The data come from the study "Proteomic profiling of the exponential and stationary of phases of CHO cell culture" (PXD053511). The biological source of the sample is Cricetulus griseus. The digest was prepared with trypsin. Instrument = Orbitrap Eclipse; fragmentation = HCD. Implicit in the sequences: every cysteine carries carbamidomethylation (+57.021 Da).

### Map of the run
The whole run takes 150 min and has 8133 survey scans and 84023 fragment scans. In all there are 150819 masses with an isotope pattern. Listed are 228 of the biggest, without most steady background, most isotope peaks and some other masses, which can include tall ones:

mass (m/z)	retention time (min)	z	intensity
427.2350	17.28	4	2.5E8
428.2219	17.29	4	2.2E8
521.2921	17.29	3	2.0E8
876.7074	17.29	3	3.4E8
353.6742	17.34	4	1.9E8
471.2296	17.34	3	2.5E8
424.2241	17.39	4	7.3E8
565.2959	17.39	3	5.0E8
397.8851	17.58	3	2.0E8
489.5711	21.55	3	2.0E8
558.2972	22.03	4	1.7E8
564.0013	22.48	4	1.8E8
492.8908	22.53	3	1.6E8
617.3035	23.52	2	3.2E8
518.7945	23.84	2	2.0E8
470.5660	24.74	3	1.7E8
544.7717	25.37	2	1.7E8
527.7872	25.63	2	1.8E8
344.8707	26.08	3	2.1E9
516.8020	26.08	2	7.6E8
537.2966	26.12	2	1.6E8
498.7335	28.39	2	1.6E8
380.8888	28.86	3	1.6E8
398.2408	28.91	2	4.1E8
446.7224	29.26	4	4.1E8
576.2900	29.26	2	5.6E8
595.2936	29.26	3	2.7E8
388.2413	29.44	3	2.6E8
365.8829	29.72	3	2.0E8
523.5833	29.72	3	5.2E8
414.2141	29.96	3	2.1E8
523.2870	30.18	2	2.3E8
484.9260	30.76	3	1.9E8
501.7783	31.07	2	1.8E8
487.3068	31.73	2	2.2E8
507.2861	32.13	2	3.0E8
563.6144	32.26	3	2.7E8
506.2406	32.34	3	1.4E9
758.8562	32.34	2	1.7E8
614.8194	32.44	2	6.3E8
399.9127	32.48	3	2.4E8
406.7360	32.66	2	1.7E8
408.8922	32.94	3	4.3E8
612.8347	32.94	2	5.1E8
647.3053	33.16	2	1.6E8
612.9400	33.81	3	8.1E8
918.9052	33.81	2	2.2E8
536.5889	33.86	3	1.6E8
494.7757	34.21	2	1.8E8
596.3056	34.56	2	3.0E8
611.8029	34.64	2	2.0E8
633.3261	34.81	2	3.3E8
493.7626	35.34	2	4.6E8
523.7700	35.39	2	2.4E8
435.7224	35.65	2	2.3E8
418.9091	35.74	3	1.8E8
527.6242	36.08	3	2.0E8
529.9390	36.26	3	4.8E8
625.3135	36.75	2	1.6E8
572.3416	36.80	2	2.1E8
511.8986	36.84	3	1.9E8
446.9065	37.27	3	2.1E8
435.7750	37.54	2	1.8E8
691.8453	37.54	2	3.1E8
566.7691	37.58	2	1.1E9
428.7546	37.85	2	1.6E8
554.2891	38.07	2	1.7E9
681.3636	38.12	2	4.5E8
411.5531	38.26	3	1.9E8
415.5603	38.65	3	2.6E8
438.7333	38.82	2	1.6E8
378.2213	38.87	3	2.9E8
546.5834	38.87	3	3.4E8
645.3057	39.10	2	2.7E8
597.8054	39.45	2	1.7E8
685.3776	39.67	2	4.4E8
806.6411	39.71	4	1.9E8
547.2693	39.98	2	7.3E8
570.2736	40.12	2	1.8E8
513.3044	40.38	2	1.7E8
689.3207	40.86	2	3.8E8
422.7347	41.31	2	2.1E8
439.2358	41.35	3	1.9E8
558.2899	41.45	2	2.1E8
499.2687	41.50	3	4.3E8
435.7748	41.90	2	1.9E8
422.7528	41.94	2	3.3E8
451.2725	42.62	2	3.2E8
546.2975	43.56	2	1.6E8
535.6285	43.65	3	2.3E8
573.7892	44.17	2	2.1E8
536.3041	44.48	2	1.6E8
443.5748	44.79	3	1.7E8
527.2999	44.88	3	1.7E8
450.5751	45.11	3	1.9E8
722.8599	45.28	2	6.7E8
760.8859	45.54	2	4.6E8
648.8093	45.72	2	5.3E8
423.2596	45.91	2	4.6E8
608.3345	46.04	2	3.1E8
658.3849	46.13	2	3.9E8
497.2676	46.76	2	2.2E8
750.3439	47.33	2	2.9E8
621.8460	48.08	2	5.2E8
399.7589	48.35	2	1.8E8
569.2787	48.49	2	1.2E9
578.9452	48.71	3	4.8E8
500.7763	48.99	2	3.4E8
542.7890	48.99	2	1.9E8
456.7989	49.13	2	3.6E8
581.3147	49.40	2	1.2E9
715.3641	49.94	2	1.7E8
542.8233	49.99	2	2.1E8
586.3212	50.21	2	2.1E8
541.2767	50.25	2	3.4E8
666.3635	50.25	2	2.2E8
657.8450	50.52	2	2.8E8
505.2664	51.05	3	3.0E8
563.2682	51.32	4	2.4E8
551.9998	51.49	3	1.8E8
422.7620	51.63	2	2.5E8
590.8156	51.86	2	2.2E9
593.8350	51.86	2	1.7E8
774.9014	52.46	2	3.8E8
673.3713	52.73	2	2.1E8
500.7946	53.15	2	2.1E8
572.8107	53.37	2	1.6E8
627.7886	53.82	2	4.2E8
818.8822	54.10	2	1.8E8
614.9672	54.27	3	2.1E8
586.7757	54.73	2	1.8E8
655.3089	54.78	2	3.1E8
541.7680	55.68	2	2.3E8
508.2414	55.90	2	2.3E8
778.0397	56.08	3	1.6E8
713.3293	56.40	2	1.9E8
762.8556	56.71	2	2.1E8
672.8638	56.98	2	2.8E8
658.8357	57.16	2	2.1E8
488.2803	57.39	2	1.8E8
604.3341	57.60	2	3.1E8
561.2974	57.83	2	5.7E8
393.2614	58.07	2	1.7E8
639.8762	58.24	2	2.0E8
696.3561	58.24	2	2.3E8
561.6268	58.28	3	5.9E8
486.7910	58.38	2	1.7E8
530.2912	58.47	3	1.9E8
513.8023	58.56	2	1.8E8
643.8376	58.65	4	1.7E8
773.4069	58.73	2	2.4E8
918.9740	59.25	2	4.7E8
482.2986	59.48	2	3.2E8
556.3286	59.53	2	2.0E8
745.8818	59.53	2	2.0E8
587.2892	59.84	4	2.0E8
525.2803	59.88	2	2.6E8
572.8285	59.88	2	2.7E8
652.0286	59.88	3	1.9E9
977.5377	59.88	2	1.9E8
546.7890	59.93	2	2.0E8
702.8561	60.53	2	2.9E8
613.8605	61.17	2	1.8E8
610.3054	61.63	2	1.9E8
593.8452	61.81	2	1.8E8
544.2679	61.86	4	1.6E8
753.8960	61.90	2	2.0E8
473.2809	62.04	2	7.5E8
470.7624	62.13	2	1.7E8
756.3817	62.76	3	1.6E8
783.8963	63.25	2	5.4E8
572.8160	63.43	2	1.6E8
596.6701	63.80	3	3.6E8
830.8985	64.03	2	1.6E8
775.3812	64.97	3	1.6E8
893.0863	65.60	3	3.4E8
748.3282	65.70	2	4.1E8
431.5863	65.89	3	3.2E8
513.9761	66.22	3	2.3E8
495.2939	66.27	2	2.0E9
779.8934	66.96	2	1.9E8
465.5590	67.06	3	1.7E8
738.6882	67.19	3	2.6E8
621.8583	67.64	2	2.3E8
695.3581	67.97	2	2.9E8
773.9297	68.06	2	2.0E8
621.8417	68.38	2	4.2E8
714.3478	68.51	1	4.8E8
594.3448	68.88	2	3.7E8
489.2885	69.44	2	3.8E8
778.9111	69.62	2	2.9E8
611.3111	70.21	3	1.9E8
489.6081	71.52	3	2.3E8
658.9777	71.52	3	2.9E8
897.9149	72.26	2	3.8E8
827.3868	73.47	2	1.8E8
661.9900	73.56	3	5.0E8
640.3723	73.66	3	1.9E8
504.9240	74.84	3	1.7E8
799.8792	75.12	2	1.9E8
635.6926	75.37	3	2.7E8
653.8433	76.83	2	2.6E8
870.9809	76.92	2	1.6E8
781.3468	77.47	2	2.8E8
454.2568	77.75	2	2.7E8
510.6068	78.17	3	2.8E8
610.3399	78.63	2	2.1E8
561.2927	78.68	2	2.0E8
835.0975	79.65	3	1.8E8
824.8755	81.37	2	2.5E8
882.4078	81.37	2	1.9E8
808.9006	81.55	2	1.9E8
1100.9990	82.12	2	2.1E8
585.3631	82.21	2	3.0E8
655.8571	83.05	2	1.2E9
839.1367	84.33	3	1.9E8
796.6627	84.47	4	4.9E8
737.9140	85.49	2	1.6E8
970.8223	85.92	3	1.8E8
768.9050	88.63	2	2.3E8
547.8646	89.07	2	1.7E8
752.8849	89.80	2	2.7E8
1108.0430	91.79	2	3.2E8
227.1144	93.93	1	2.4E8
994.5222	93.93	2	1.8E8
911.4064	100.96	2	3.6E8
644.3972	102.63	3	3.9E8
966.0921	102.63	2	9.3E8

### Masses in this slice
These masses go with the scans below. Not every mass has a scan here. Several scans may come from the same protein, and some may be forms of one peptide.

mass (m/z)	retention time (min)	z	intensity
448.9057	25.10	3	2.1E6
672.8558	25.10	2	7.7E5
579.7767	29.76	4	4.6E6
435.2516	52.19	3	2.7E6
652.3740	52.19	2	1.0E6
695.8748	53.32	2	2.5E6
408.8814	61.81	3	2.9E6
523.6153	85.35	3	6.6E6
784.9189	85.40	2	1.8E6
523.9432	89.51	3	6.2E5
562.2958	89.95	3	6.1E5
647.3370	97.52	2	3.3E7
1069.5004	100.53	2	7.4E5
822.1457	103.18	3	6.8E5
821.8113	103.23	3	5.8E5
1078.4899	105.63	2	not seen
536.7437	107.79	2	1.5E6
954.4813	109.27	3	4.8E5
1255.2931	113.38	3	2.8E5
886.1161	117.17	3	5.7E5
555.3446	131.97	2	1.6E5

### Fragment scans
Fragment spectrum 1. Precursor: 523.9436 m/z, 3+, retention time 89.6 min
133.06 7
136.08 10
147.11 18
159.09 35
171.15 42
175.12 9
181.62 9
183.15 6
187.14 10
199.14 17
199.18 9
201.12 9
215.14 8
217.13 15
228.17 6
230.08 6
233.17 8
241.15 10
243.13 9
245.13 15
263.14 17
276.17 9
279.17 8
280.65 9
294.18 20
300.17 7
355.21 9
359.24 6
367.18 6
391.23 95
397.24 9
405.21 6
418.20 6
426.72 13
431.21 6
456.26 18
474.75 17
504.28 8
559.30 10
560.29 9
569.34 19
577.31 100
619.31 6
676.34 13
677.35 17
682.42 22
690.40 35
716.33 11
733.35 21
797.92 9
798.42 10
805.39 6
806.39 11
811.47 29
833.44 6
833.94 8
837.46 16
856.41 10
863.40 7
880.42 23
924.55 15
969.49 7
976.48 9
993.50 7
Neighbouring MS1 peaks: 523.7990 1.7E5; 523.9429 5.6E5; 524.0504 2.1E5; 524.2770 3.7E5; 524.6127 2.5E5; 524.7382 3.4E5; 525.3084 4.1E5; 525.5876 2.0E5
Identified fragments: y1 +K (147.11); y2 +F (294.18); y3 +P (391.23); y4 +W (577.31); y5 +L (690.40); y6 +F (837.46); b2 +FK (276.17); b3 +E (405.21); b4 +V (504.28); b5 +N(deam) (619.31); b6 +N (733.35); b6²⁺ (367.18); b7 +F (880.42); b8 +L (993.50); y4-H2O (559.30); y4-NH3 (560.29); y4-NH3²⁺ (280.65); b6-NH3 (716.33); b7-NH3 (863.40); b8-NH3 (976.48); int. PF-CO (217.13); int. N(deam)N (230.08); int. PF (245.13); int. LW (300.17); int. WPF (431.21); imm. W (159.09)
Top candidate: FKEVN(deam)NFLWPFK [85%]; else FKEVNN(deam)FLWPFK [10%]
From: Large ribosomal subunit protein uL30 (Rpl7, A0A8C2QMC9)

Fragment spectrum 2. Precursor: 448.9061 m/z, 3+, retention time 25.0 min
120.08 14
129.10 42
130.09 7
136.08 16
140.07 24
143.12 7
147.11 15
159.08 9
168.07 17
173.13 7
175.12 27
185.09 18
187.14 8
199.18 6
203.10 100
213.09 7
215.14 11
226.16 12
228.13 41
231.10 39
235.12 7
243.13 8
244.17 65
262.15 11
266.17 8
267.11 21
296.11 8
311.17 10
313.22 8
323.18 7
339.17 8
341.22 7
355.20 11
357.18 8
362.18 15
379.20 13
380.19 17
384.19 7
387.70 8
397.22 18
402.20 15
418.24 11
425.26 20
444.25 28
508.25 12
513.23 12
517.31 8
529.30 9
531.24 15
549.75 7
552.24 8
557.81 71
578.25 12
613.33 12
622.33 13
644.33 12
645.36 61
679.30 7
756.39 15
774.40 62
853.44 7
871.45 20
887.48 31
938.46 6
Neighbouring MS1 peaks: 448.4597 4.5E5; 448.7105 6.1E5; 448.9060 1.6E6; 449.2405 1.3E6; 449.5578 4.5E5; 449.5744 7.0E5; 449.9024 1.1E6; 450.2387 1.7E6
Identified fragments: y1 +K (147.11); y2 +P (244.17); y6 (645.36); y6²⁺ (323.18); y7 +E (774.40); y7²⁺ (387.70); y8 +L (887.48); y8²⁺ (444.25); y10²⁺ +GL (529.30); y11²⁺ +G (557.81); y12²⁺ +E (622.33); b2 +TE (231.10); y1-H2O (129.10); y1-NH3 (130.09); y2-H2O (226.16); y3-H2O (355.20); y7-H2O (756.39); y12-H2O²⁺ (613.33); b2-H2O (213.09); a2 (203.10); int. LE-CO (215.14); int. GGL (228.13); int. LE (243.13); int. GGLL (341.22); int. EGGL (357.18); int. EGSK (402.20)
Top candidate: TEGGLLEGSKEPK [99%]
From: Probable ATP-dependent RNA helicase DDX52 (Ddx52, A0A8C2QLX9)
Probable co-eluting peptide: HELQANCYEEVKDR, charge 4, m/z 448.46; its peaks: y1 (175.12); b2 (267.11); b3 (380.19); y3 (418.24); b4 (508.25); y4 (517.31); y7 (938.46)

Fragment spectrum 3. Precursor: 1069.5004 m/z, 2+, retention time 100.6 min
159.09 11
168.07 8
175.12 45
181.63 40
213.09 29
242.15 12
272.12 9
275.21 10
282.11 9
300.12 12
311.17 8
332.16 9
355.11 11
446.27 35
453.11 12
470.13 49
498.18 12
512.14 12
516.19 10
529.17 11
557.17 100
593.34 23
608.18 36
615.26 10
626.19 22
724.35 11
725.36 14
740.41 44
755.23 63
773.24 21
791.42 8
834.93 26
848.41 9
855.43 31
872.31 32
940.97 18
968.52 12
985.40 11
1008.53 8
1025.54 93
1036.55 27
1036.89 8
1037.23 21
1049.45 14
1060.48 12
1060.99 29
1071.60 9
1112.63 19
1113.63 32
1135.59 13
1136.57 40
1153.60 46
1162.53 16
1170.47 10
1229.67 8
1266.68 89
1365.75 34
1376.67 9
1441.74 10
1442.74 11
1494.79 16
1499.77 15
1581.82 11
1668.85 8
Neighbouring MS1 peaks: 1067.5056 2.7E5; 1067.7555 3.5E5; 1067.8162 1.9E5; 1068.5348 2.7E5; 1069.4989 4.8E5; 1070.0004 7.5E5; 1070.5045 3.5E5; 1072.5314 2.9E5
Identified fragments: y2 +KK (275.21); y4 +GN (446.27); y5 +F (593.34); y6 +F (740.41); y7 +D (855.43); y8 +L (968.52); y9 +G (1025.54); y10 +Q (1153.60); y11 +L (1266.68); y12 +V (1365.75); y13 +E (1494.79); y14 +S (1581.82); y14²⁺ (791.42); y15 +S (1668.85); y15²⁺ (834.93); y17²⁺ +PD (940.97); b3 +CN(-nh3)P (355.11); b4 +D (470.13); b5 +S (557.17); b7 +SE (773.24); b8 +V (872.31); b9 +L (985.40); b11 +QG (1170.47); y10-H2O (1135.59); y10-NH3 (1136.57); b4-NH3 (453.11); b6-H2O (626.19); b7-H2O (755.23); a5 (529.17); precursor-H2O²⁺ (1060.48); precursor-NH3²⁺ (1060.99); int. PD (213.09); int. LQ (242.15); int. PDS-H2O (282.11); int. PDS (300.12); int. PDSSE (516.19); int. PDSSEV (615.26)
Top candidate: CN(-nh3)PDSSEVLQGLDFFGNKK [90%]
From: Probable ATP-dependent RNA helicase DDX52 (Ddx52, A0A8C2QLX9)

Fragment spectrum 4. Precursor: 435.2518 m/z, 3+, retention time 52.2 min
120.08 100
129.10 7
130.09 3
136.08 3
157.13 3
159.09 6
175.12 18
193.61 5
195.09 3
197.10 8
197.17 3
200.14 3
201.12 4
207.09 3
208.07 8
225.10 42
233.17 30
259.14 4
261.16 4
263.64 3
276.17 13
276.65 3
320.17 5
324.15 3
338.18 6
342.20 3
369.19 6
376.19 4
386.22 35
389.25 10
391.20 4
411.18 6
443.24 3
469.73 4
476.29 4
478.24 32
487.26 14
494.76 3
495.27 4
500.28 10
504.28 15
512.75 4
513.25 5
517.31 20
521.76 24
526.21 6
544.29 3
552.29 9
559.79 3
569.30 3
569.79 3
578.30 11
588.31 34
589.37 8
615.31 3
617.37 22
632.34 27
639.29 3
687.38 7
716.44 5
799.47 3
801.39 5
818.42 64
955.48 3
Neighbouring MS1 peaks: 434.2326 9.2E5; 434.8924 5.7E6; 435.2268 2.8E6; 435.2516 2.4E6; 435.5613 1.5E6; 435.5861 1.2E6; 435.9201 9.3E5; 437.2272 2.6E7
Identified fragments: y1 +R (175.12); y3 +PN (386.22); y3²⁺ (193.61); y4 +T (487.26); y5 +T (588.31); y6 +V (687.38); b2 +KF (276.17); b3 +D (391.20); b4 +I (504.28); b5 +L (617.37); b6 +V (716.44); y3-NH3 (369.19); b2-NH3 (259.14); b7-H2O (799.47); a4 (476.29); a5 (589.37); int. DIL (342.20); int. FDI (376.19); imm. F (120.08)
Top candidate: KFDILVTTPNR [99%]
From: Probable ATP-dependent RNA helicase DDX52 (Ddx52, A0A8C2QLX9)
Probable co-eluting peptide: FLSHWDQITR, charge 3, m/z 434.89; its peaks: b2 (261.16); y3 (389.25); y4 (517.31); y5 (632.34); y6 (818.42); y7 (955.48)

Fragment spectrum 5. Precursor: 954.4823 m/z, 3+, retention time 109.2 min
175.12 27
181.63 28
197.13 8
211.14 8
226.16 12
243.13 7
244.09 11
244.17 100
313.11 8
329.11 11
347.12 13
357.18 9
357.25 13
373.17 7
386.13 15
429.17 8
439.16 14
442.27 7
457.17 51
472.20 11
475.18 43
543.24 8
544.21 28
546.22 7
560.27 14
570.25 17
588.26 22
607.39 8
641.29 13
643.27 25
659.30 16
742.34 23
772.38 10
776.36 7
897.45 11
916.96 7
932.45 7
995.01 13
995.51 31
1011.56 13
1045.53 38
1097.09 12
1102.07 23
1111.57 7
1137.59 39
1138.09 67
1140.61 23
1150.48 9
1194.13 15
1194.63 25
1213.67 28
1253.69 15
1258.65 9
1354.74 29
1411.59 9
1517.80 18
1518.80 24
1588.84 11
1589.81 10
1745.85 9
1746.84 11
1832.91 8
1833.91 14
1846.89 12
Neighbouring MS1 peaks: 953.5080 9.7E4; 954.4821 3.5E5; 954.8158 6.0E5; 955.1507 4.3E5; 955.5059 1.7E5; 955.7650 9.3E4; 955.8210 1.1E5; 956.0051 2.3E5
Identified fragments: y2 +PK (244.17); y3 +I (357.25); y5 +HL (607.39); y8 +EFQ (1011.56); y9 +E (1140.61); y10 +L (1253.69); y11 +T (1354.74); y12 +Y (1517.80); y13 +A (1588.84); y15 +DE (1832.91); y15²⁺ (916.96); y17²⁺ +GV (995.01); y18²⁺ +T (1045.53); y19²⁺ +L (1102.07); y20²⁺ +A (1137.59); y21²⁺ +I (1194.13); b4 (347.12); b6 +GA (475.18); b7 +I (588.26); b8 +A (659.30); b9 +L (772.38); y2-H2O (226.16); b4-H2O (329.11); b5-H2O (386.13); b6-H2O (457.17); b7-H2O (570.25); b8-H2O (641.29); a7 (560.27); int. IP (211.14); int. LE (243.13); int. DGA (244.09); int. DGAI (357.18); int. TGVD (373.17); y20²⁺ 13C (1138.09); y21²⁺ 13C (1194.63); y12 13C (1518.80); y15 13C (1833.91)
Top candidate: SGSDGAIALTGVDEAYTLEEFQHLIPK [99%]
From: Xaa-Pro aminopeptidase 3 (Xpnpep3, A0A9J7JHD3)

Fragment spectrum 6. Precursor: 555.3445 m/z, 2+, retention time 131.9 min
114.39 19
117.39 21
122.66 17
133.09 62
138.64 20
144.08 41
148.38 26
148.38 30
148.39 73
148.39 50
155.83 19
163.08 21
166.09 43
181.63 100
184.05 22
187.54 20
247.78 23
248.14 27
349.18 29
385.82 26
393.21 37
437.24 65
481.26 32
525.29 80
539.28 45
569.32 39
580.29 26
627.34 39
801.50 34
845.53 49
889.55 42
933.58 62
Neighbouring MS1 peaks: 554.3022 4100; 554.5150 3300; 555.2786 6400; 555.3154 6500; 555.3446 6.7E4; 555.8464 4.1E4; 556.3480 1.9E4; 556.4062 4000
Identified fragments: b4 (481.26)
Top candidate: HQKSLIQKK [60%]; else anything else [40%]
From: Interferon-induced very large GTPase 1 (LOC100762477, A0A9J7JHM9), if the peptide is right

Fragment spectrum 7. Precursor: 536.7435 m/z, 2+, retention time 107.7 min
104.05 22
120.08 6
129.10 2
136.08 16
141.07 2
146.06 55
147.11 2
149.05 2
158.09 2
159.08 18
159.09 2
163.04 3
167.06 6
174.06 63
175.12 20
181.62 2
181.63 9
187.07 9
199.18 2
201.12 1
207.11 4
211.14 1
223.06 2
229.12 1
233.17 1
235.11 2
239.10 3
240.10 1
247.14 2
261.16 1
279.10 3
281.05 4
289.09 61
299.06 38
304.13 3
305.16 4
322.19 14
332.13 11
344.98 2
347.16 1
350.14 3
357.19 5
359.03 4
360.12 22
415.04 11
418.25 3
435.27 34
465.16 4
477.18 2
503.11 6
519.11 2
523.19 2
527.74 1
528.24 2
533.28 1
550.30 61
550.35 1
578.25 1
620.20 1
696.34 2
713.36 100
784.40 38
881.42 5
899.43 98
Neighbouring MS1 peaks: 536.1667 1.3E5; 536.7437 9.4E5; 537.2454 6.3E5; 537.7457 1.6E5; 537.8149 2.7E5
Identified fragments: y1 +R (175.12); y2 +F (322.19); y3 +L (435.27); y4 +D (550.30); y5 +Y (713.36); y5²⁺ (357.19); y6 +A (784.40); y7 +D (899.43); b1 +(ac)-M (174.06); b2 +D (289.09); b3 +A (360.12); b4 +Y (523.19); y1-NH3 (158.09); y2-NH3 (305.16); y3-NH3 (418.25); y4-NH3 (533.28); y5-NH3 (696.34); y7-H2O (881.42); b5-H2O (620.20); a1 (146.06); a3 (332.13); precursor-H2O²⁺ (527.74); int. DA-CO (159.08); int. DA (187.07); int. DL-CO (201.12); int. AY-CO (207.11); int. DL (229.12); int. LF-CO (233.17); int. AY (235.11); int. LF (261.16); int. YD (279.10); int. DAY (350.14); int. DAYD (465.16); imm. M (104.05); imm. F (120.08); imm. Y (136.08)
Top candidate: (ac)-MDAYDLFR [99%]
From: Probable ATP-dependent RNA helicase DDX52 (Ddx52, A0A8C2QLX9)

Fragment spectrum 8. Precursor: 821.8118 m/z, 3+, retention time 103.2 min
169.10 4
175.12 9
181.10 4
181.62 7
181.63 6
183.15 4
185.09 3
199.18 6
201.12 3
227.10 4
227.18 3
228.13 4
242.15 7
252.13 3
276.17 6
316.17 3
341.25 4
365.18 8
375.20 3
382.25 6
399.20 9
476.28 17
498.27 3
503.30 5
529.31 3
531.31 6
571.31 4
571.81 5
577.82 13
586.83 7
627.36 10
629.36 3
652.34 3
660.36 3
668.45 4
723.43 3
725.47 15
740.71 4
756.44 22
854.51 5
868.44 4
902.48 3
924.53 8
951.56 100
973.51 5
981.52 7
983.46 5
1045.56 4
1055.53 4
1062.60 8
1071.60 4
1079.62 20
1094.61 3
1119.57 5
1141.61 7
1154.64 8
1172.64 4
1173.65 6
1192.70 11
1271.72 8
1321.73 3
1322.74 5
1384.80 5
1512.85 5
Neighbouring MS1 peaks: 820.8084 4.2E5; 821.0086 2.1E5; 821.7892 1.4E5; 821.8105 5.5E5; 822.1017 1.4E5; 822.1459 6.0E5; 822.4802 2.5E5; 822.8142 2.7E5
Identified fragments: y1 +R (175.12); y6 (668.45); y7 +G (725.47); y8 +E (854.51); y9 +P (951.56); y9²⁺ (476.28); y10 +Q (1079.62); y11 +L (1192.70); b3 +GGI (228.13); b4 +F (375.20); b5 +K (503.30); b8 +PGV (756.44); b10 +PA (924.53); b11 +F (1071.60); b12 +T (1172.64); b12²⁺ (586.83); b13 +V (1271.72); b14 +L (1384.80); b15 +Q (1512.85); y10-NH3 (1062.60); y10-H2O²⁺ (531.31); b12-H2O (1154.64); b12-H2O²⁺ (577.82); b13-H2O²⁺ (627.36); int. PA (169.10); int. TV (201.12); int. PE (227.10); int. LQ (242.15); int. FK (276.17); int. PAF (316.17); int. KPGV (382.25); int. PAFTVL (629.36); b12 13C (1173.65)
Top candidate: GGIFKPGVPAFTVLQPEGPLAVLR [99%]
From: Folylpolyglutamate synthase, mitochondrial (FPGS, Q924L9)

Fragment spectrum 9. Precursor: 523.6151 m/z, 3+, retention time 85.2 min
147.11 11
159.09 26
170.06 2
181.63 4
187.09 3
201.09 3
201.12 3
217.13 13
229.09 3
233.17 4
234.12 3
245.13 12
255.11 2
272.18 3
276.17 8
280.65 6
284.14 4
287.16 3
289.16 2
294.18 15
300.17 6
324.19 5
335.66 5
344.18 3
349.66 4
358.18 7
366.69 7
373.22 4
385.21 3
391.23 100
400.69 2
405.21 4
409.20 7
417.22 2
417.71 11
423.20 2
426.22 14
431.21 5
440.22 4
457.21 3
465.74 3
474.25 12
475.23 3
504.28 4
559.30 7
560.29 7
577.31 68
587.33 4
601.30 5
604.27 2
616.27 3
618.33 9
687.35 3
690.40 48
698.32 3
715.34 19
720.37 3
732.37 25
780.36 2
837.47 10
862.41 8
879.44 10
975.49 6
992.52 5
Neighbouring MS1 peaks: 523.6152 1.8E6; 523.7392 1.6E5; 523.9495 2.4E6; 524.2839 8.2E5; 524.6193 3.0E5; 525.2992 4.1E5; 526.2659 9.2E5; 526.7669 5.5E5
Against scan 1, the neutral mass is about 0.99 Da lighter. Recurring here: scan 1's b3, b4, y1, y2, y3, y4, y5 and y6. Moved by the same mass, divided by the ion's charge: scan 1's b5 to 618.33, b6 to 732.37, b6²⁺ to 366.69, b7 to 879.44, b8 to 992.52.
Identified fragments: y1 +K (147.11); y2 +F (294.18); y3 +P (391.23); y4 +W (577.31); y4²⁺ (289.16); y5 +L (690.40); y6 +F (837.47); b2 +FK (276.17); b3 +E (405.21); b4 +V (504.28); b5 +N (618.33); b6 +N (732.37); b6²⁺ (366.69); b7 +F (879.44); b7²⁺ (440.22); b8 +L (992.52); y3-H2O (373.22); y4-H2O (559.30); y4-NH3 (560.29); y4-NH3²⁺ (280.65); b5-NH3 (601.30); b6-NH3 (715.34); b6-NH3²⁺ (358.18); b7-NH3 (862.41); b8-NH3 (975.49); int. PF-CO (217.13); int. NN (229.09); int. PF (245.13); int. LW-CO (272.18); int. WP (284.14); int. LW (300.17); int. WPF (431.21); int. EVNN (457.21); imm. W (159.09)
Top candidate: FKEVNNFLWPFK [99%]
From: Large ribosomal subunit protein uL30 (Rpl7, A0A8C2QMC9)

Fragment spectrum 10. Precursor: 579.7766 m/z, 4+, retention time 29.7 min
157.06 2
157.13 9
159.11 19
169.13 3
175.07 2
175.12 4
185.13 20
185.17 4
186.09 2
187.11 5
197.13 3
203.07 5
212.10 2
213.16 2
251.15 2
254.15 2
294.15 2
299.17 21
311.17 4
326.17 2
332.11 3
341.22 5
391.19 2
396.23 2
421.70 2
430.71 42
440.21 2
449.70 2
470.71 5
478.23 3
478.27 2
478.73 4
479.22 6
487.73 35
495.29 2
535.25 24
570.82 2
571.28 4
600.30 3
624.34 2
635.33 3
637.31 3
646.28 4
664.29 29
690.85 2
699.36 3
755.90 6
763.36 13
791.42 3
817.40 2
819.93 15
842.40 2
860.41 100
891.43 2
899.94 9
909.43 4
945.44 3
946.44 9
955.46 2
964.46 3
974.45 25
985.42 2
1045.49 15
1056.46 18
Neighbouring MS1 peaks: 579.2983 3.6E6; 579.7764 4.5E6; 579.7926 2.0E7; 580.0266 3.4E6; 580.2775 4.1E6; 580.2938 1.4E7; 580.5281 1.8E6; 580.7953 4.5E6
Identified fragments: y10²⁺ (635.33); y11²⁺ +Q (699.36); y12²⁺ +L (755.90); y13²⁺ +A (791.42); y14²⁺ +G (819.93); y15²⁺ +C (899.94); y15³⁺ (600.30); y16²⁺ +E (964.46); b2 +SV (187.11); y11-NH3²⁺ (690.85); y15-NH3²⁺ (891.43); y16-H2O²⁺ (955.46); a2 (159.11)
Top candidate: SVSDECGALQTHQELQKEEK [90%]
From: Probable ATP-dependent RNA helicase DDX52 (Ddx52, A0A8C2QLX9)

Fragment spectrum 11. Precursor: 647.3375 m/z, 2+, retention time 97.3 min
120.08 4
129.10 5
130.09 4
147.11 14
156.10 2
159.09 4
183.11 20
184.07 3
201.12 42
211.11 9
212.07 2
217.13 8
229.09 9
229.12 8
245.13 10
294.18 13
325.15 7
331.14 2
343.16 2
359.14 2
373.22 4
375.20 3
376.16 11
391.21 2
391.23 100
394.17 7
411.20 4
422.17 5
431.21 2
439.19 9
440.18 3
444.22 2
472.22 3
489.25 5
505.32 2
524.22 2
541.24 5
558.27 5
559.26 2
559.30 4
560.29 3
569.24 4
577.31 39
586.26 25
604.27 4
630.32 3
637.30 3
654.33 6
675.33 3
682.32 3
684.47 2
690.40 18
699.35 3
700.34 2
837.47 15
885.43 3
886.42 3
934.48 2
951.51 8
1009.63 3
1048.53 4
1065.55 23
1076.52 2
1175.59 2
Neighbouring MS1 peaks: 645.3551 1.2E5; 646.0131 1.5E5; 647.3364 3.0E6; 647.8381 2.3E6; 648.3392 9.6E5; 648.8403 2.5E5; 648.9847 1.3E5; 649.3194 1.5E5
Against scan 9, the neutral mass is about 275.16 Da lighter. The peaks in common include that scan's y1, y2, y3, y4, y5 and y6. Moved by the same mass: scan 9's b4 to 229.12 (b2 here), b5 to 343.16 (b3 here), b7 to 604.27 (b5 here).
Identified fragments: y1 +K (147.11); y2 +F (294.18); y3 +P (391.23); y4 +W (577.31); y5 +L (690.40); y6 +F (837.47); y7 +N (951.51); y8 +N (1065.55); b2 +EV (229.12); b3 +N (343.16); b5 +NF (604.27); y1-H2O (129.10); y1-NH3 (130.09); y3-H2O (373.22); y4-H2O (559.30); y4-NH3 (560.29); y7-NH3 (934.48); y8-NH3 (1048.53); b2-H2O (211.11); b3-H2O (325.15); b4-H2O (439.19); b4-NH3 (440.18); b5-H2O (586.26); b6-H2O (699.35); b6-NH3 (700.34); b7-H2O (885.43); b7-NH3 (886.42); a2 (201.12); int. PF-CO (217.13); int. NN (229.09); int. PF (245.13); int. NFL (375.20); int. NNF (376.16); int. WPF (431.21); int. NNFL (489.25); imm. F (120.08); imm. W (159.09)
Top candidate: EVNNFLWPFK [99%]
From: Large ribosomal subunit protein uL30 (Rpl7, A0A8C2QMC9)

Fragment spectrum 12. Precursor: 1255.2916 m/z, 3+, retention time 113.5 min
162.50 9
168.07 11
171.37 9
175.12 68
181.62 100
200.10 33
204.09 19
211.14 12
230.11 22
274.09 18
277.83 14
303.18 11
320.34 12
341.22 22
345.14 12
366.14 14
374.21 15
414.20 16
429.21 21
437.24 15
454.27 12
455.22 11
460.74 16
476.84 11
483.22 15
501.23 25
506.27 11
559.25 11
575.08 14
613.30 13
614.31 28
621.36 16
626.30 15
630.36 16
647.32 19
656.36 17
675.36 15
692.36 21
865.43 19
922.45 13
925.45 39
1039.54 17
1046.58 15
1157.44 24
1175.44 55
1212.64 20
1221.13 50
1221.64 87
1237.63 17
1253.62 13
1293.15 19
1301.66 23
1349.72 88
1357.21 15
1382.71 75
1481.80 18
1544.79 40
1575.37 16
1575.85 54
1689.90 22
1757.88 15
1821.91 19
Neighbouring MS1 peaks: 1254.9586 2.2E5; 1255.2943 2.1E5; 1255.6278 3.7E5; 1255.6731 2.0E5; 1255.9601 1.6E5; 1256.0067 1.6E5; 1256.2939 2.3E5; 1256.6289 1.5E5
Identified fragments: y1 +R (175.12); y2 +Q (303.18); y5 +GEH (626.30); y8 +GLE (925.45); y12 (1349.72); y12²⁺ (675.36); y23²⁺ (1221.13); b2 +AQ (200.10); b4 +QT (429.21); y23-NH3²⁺ (1212.64); int. PLY (374.21); int. PPLE (437.24); int. PPLEAL (621.36); int. PLYLC (647.32); y23²⁺ 13C (1221.64)
Top candidate: AQQTSCPLYLCPPLEALEDGGLPLTLGLEGEHQR isolated at M+1 [60%]; else anything else [40%]
From: Folylpolyglutamate synthase, mitochondrial (FPGS, Q924L9), if the peptide is right

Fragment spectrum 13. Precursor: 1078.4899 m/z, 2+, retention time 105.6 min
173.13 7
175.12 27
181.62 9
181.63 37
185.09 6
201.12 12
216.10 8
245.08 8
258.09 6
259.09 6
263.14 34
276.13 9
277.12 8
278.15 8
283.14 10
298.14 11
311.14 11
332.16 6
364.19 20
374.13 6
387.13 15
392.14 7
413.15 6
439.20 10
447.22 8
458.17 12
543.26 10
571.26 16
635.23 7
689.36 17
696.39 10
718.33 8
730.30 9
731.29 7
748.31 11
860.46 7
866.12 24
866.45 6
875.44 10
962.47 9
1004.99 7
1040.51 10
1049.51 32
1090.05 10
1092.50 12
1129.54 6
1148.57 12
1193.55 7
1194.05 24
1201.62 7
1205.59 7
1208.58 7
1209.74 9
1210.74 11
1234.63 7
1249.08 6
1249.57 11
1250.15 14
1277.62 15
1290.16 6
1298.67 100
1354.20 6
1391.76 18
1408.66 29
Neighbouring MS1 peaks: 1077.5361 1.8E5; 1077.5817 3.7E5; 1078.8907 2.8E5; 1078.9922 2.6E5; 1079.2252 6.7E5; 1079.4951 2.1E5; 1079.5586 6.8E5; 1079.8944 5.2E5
Identified fragments: y2 +PF (263.14); y4 +PS (447.22); y7 +GGK (689.36); y8 +W (875.44); y9 +S (962.47); y10 +S (1049.51); y11 +V (1148.57); y12 +E (1277.62); y13 +M (1408.66); b2 +ED (245.08); b3 +F (392.14); b5 +EN (635.23); b6 +I (748.31); y3-H2O (332.16); b3-H2O (374.13); b6-H2O (730.30); b6-NH3 (731.29)
Top candidate: EDFENIMEVSSWGGKPSPF [99%]
From: Replication factor C subunit 1 (Rfc1, A0A9J7F3Q5)

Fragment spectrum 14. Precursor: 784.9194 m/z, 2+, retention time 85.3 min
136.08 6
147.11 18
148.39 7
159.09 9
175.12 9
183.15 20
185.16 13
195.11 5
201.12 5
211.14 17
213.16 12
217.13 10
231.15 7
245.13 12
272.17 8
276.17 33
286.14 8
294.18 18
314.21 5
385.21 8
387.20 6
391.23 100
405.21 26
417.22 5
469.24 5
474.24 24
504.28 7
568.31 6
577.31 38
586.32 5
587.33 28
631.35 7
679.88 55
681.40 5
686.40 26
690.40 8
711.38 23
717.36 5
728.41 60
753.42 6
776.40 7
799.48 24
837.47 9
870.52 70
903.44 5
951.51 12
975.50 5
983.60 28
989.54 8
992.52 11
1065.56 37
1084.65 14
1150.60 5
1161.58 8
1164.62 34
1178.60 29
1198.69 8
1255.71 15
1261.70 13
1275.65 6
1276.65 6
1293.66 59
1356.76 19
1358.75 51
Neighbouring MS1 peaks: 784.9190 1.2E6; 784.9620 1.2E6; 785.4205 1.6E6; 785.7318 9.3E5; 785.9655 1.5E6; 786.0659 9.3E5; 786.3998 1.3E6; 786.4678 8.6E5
The same neutral mass as scan 9, in a different charge state and at about the same time. The peaks in common include scan 9's b4, b8, y1, y2, y3, y4, y5 and y6.
Identified fragments: y1 +K (147.11); y2 +F (294.18); y3 +P (391.23); y4 +W (577.31); y5 +L (690.40); y6 +F (837.47); y7 +N (951.51); y8 +N (1065.56); y9 +V (1164.62); y10 +E (1293.66); y11²⁺ +K (711.38); b2 +FK (276.17); b3 +E (405.21); b4 +V (504.28); b8 (992.52); b9 +W (1178.60); b10 +P (1275.65); y10-NH3 (1276.65); b3-H2O (387.20); b8-NH3 (975.50); b9-NH3 (1161.58); a9 (1150.60); precursor-NH3²⁺ (776.40); int. PF-CO (217.13); int. PF (245.13); imm. W (159.09)
Top candidate: FKEVNNFLWPFK [99%]
From: Large ribosomal subunit protein uL30 (Rpl7, A0A8C2QMC9)
Probable co-eluting peptide: VLTGNTIALVLGGGGAR, charge 2, m/z 784.96; its peaks: y1 (175.12); b2 (213.16); b3 (314.21); y5 (417.22); y6 (474.24); b6 (586.32); y7 (587.33); y8 (686.40); y9 (799.48); y10 (870.52); y11 (983.60); y12 (1084.65); y13 (1198.69); y14 (1255.71); y15 (1356.76)

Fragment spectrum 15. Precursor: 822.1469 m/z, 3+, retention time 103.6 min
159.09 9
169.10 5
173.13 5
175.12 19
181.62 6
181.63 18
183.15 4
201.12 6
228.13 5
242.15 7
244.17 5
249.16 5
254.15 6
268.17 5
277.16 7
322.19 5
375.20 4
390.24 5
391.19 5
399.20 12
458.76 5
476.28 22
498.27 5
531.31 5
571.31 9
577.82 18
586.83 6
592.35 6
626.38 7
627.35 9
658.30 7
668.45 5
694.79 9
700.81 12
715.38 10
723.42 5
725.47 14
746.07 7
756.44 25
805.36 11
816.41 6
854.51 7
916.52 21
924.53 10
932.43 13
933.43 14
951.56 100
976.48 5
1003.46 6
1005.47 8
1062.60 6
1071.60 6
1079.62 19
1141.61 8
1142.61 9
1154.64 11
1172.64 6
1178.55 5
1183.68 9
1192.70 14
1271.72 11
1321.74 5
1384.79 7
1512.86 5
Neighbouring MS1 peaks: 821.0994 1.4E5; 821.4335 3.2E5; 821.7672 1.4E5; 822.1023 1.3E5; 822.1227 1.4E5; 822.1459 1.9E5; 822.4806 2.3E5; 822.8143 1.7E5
Identified fragments: y1 +R (175.12); y6 (668.45); y7 +G (725.47); y8 +E (854.51); y9 +P (951.56); y9²⁺ (476.28); y10 +Q (1079.62); y11 +L (1192.70); b3 +GGI (228.13); b4 +F (375.20); b8 (756.44); b10 +PA (924.53); b11 +F (1071.60); b12 +T (1172.64); b12²⁺ (586.83); b13 +V (1271.72); b15 +LQ (1512.86); y10-NH3 (1062.60); y10-H2O²⁺ (531.31); b12-H2O (1154.64); b12-H2O²⁺ (577.82); b13-H2O²⁺ (627.35); int. PA (169.10); int. TV-CO (173.13); int. TV (201.12); int. LQ (242.15); int. PGV (254.15); int. VPA (268.17)
Top candidate: GGIFKPGVPAFTVLQPEGPLAVLR isolated at M+1 [99%]
From: Folylpolyglutamate synthase, mitochondrial (FPGS, Q924L9)

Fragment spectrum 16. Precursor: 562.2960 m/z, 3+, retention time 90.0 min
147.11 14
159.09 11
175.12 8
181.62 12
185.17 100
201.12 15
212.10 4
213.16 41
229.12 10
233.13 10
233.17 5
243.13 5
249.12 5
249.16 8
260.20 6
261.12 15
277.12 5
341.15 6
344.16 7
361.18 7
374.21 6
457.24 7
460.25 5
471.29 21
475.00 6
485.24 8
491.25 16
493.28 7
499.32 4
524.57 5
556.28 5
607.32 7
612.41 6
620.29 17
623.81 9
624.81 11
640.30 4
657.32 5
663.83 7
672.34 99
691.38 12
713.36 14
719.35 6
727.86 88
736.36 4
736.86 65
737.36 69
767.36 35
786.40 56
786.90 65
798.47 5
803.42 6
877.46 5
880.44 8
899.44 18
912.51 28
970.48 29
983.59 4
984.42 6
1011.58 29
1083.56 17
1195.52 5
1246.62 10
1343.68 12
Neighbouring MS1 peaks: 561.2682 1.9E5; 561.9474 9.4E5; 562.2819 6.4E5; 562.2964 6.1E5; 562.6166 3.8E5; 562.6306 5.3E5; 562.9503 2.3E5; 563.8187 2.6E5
Identified fragments: no ion series assigned
Top candidate: unidentified

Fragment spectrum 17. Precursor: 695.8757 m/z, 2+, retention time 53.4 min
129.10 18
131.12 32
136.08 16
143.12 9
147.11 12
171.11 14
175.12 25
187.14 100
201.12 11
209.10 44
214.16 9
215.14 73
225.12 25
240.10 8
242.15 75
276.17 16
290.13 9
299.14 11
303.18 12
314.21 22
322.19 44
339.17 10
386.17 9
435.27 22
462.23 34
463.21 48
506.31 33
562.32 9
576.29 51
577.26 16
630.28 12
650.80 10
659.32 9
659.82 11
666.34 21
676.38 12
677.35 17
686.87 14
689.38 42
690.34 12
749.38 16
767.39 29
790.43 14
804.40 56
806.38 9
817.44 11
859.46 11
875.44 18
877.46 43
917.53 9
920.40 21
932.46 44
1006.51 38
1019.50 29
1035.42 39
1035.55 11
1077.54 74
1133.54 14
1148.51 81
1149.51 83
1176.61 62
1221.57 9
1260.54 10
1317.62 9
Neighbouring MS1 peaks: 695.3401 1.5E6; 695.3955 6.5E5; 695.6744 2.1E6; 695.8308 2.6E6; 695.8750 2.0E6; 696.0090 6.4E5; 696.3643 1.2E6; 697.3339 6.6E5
Identified fragments: y1 +K (147.11); y5 (562.32); y6 +D (677.35); y7 +L (790.43); y8 +S (877.46); y9 +E (1006.51); y10 +A (1077.54); y11 +V (1176.61); b2 +TI (215.14); b3 +V (314.21); y1-H2O (129.10); a2 (187.14); precursor-H2O²⁺ (686.87)
Top candidate: TIVAESLDNTSIK [99%]
From: Replication factor C subunit 1 (Rfc1, A0A9J7F3Q5)
Probable co-eluting peptide: AHILACTPSNSGADLLCQR, charge 3, m/z 695.34; its peaks: y1 (175.12); b2 (209.10); y2 (303.18); b3 (322.19); b4 (435.27); y3 (463.21); b5 (506.31); y4 (576.29); b6 (666.34); y5 (689.38); b7 (767.39); y6 (804.40); y7 (875.44); y8 (932.46); y9 (1019.50); y10 (1133.54); y12 (1317.62)

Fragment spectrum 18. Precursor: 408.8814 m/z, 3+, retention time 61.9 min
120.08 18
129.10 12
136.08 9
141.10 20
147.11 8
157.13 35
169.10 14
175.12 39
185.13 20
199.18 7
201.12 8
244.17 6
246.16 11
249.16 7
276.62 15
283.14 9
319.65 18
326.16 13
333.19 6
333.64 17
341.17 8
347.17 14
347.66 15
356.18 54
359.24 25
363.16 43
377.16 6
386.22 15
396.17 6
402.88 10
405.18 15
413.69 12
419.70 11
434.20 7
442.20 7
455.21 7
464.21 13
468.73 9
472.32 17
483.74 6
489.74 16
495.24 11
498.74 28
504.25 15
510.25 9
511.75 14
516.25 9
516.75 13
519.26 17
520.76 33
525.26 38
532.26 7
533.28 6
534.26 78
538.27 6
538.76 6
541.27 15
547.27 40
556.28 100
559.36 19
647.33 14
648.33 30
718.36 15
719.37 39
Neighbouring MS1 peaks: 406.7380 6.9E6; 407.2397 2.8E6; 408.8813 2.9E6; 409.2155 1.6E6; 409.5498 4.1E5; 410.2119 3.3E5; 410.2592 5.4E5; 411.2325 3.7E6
Identified fragments: y1 +R (175.12); y2 +A (246.16); y3 +I (359.24); y4 +L (472.32); y5 +S (559.36); y7²⁺ +D(ca)N (413.69); y8²⁺ +T (464.21); y9²⁺ +L (520.76); y10²⁺ +A (556.28); b2 +IA (185.13); y7-NH3²⁺ (405.18); y8-H2O²⁺ (455.21); y9-H2O²⁺ (511.75); y10-H2O²⁺ (547.27); a2 (157.13); precursor-H2O³⁺ (402.88)
Top candidate: IALTDNSLIAR with a calcium ion in place of two protons (+37.947 Da); the site is not settled [90%]
From: Large ribosomal subunit protein uL30 (Rpl7, A0A8C2QMC9)

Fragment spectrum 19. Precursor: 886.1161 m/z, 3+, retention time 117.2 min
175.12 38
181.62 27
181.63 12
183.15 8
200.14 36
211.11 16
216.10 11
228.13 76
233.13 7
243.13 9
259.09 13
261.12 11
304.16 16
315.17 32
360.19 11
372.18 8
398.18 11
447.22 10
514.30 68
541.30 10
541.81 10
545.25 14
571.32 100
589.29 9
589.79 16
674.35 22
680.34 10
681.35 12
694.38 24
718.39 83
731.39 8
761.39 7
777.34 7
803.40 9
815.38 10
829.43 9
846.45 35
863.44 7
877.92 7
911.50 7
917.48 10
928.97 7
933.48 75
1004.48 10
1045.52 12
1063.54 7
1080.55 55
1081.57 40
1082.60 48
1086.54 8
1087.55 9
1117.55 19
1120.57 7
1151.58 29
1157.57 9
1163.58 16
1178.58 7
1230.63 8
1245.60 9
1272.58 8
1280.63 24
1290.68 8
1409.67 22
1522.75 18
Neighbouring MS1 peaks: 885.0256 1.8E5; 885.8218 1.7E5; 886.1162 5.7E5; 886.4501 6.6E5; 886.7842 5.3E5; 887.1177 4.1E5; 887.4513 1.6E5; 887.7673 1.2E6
Identified fragments: no ion series assigned
Top candidate: no confident match

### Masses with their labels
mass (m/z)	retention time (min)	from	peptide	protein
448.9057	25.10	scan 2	TEGGLLEGSKEPK	Ddx52
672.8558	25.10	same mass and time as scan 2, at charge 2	TEGGLLEGSKEPK	Ddx52
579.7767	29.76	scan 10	SVSDECGALQTHQELQKEEK	Ddx52
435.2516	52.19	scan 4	KFDILVTTPNR	Ddx52
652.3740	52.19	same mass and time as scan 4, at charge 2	KFDILVTTPNR	Ddx52
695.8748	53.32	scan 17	TIVAESLDNTSIK	Rfc1
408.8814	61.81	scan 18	IALTDNSLIAR with a calcium ion in place of two protons (+37.947 Da) (unlocalised)	Rpl7
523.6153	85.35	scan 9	FKEVNNFLWPFK	Rpl7
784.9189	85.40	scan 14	FKEVNNFLWPFK	Rpl7
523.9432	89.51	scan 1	FKEVN(deam)NFLWPFK (site uncertain)	Rpl7
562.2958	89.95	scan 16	no label	-
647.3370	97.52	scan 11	EVNNFLWPFK	Rpl7
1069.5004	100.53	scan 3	CN(-nh3)PDSSEVLQGLDFFGNKK	Ddx52
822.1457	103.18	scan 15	GGIFKPGVPAFTVLQPEGPLAVLR isolated at M+1	FPGS
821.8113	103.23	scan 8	GGIFKPGVPAFTVLQPEGPLAVLR	FPGS
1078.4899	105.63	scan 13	EDFENIMEVSSWGGKPSPF	Rfc1
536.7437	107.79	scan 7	(ac)-MDAYDLFR	Ddx52
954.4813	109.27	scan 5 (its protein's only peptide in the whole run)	SGSDGAIALTGVDEAYTLEEFQHLIPK	Xpnpep3 (rests on one peptide)
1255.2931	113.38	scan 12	AQQTSCPLYLCPPLEALEDGGLPLTLGLEGEHQR isolated at M+1 (uncertain)	FPGS, if the peptide is right
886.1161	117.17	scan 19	no label	-
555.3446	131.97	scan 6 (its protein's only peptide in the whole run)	HQKSLIQKK (uncertain)	Interferon-induced very large GTPase 1 (A0A9J7JHM9), if the peptide is right (rests on one peptide)

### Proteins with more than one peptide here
- Scans 1, 9, 11, 14 and 18: 3 peptides of Large ribosomal subunit protein uL30 (Rpl7, A0A8C2QMC9). These scans cover residues 167-177 and 201-212 of its 248 residues.
- Scans 2, 3, 4, 7 and 10: 5 peptides of Probable ATP-dependent RNA helicase DDX52 (Ddx52, A0A8C2QLX9). These scans cover residues 1-8, 35-86 and 287-297 of its 599 residues.
- Scans 13 and 17: 2 peptides of Replication factor C subunit 1 (Rfc1, A0A9J7F3Q5). These scans cover residues 700-712 and 1042-1060 of its 1157 residues.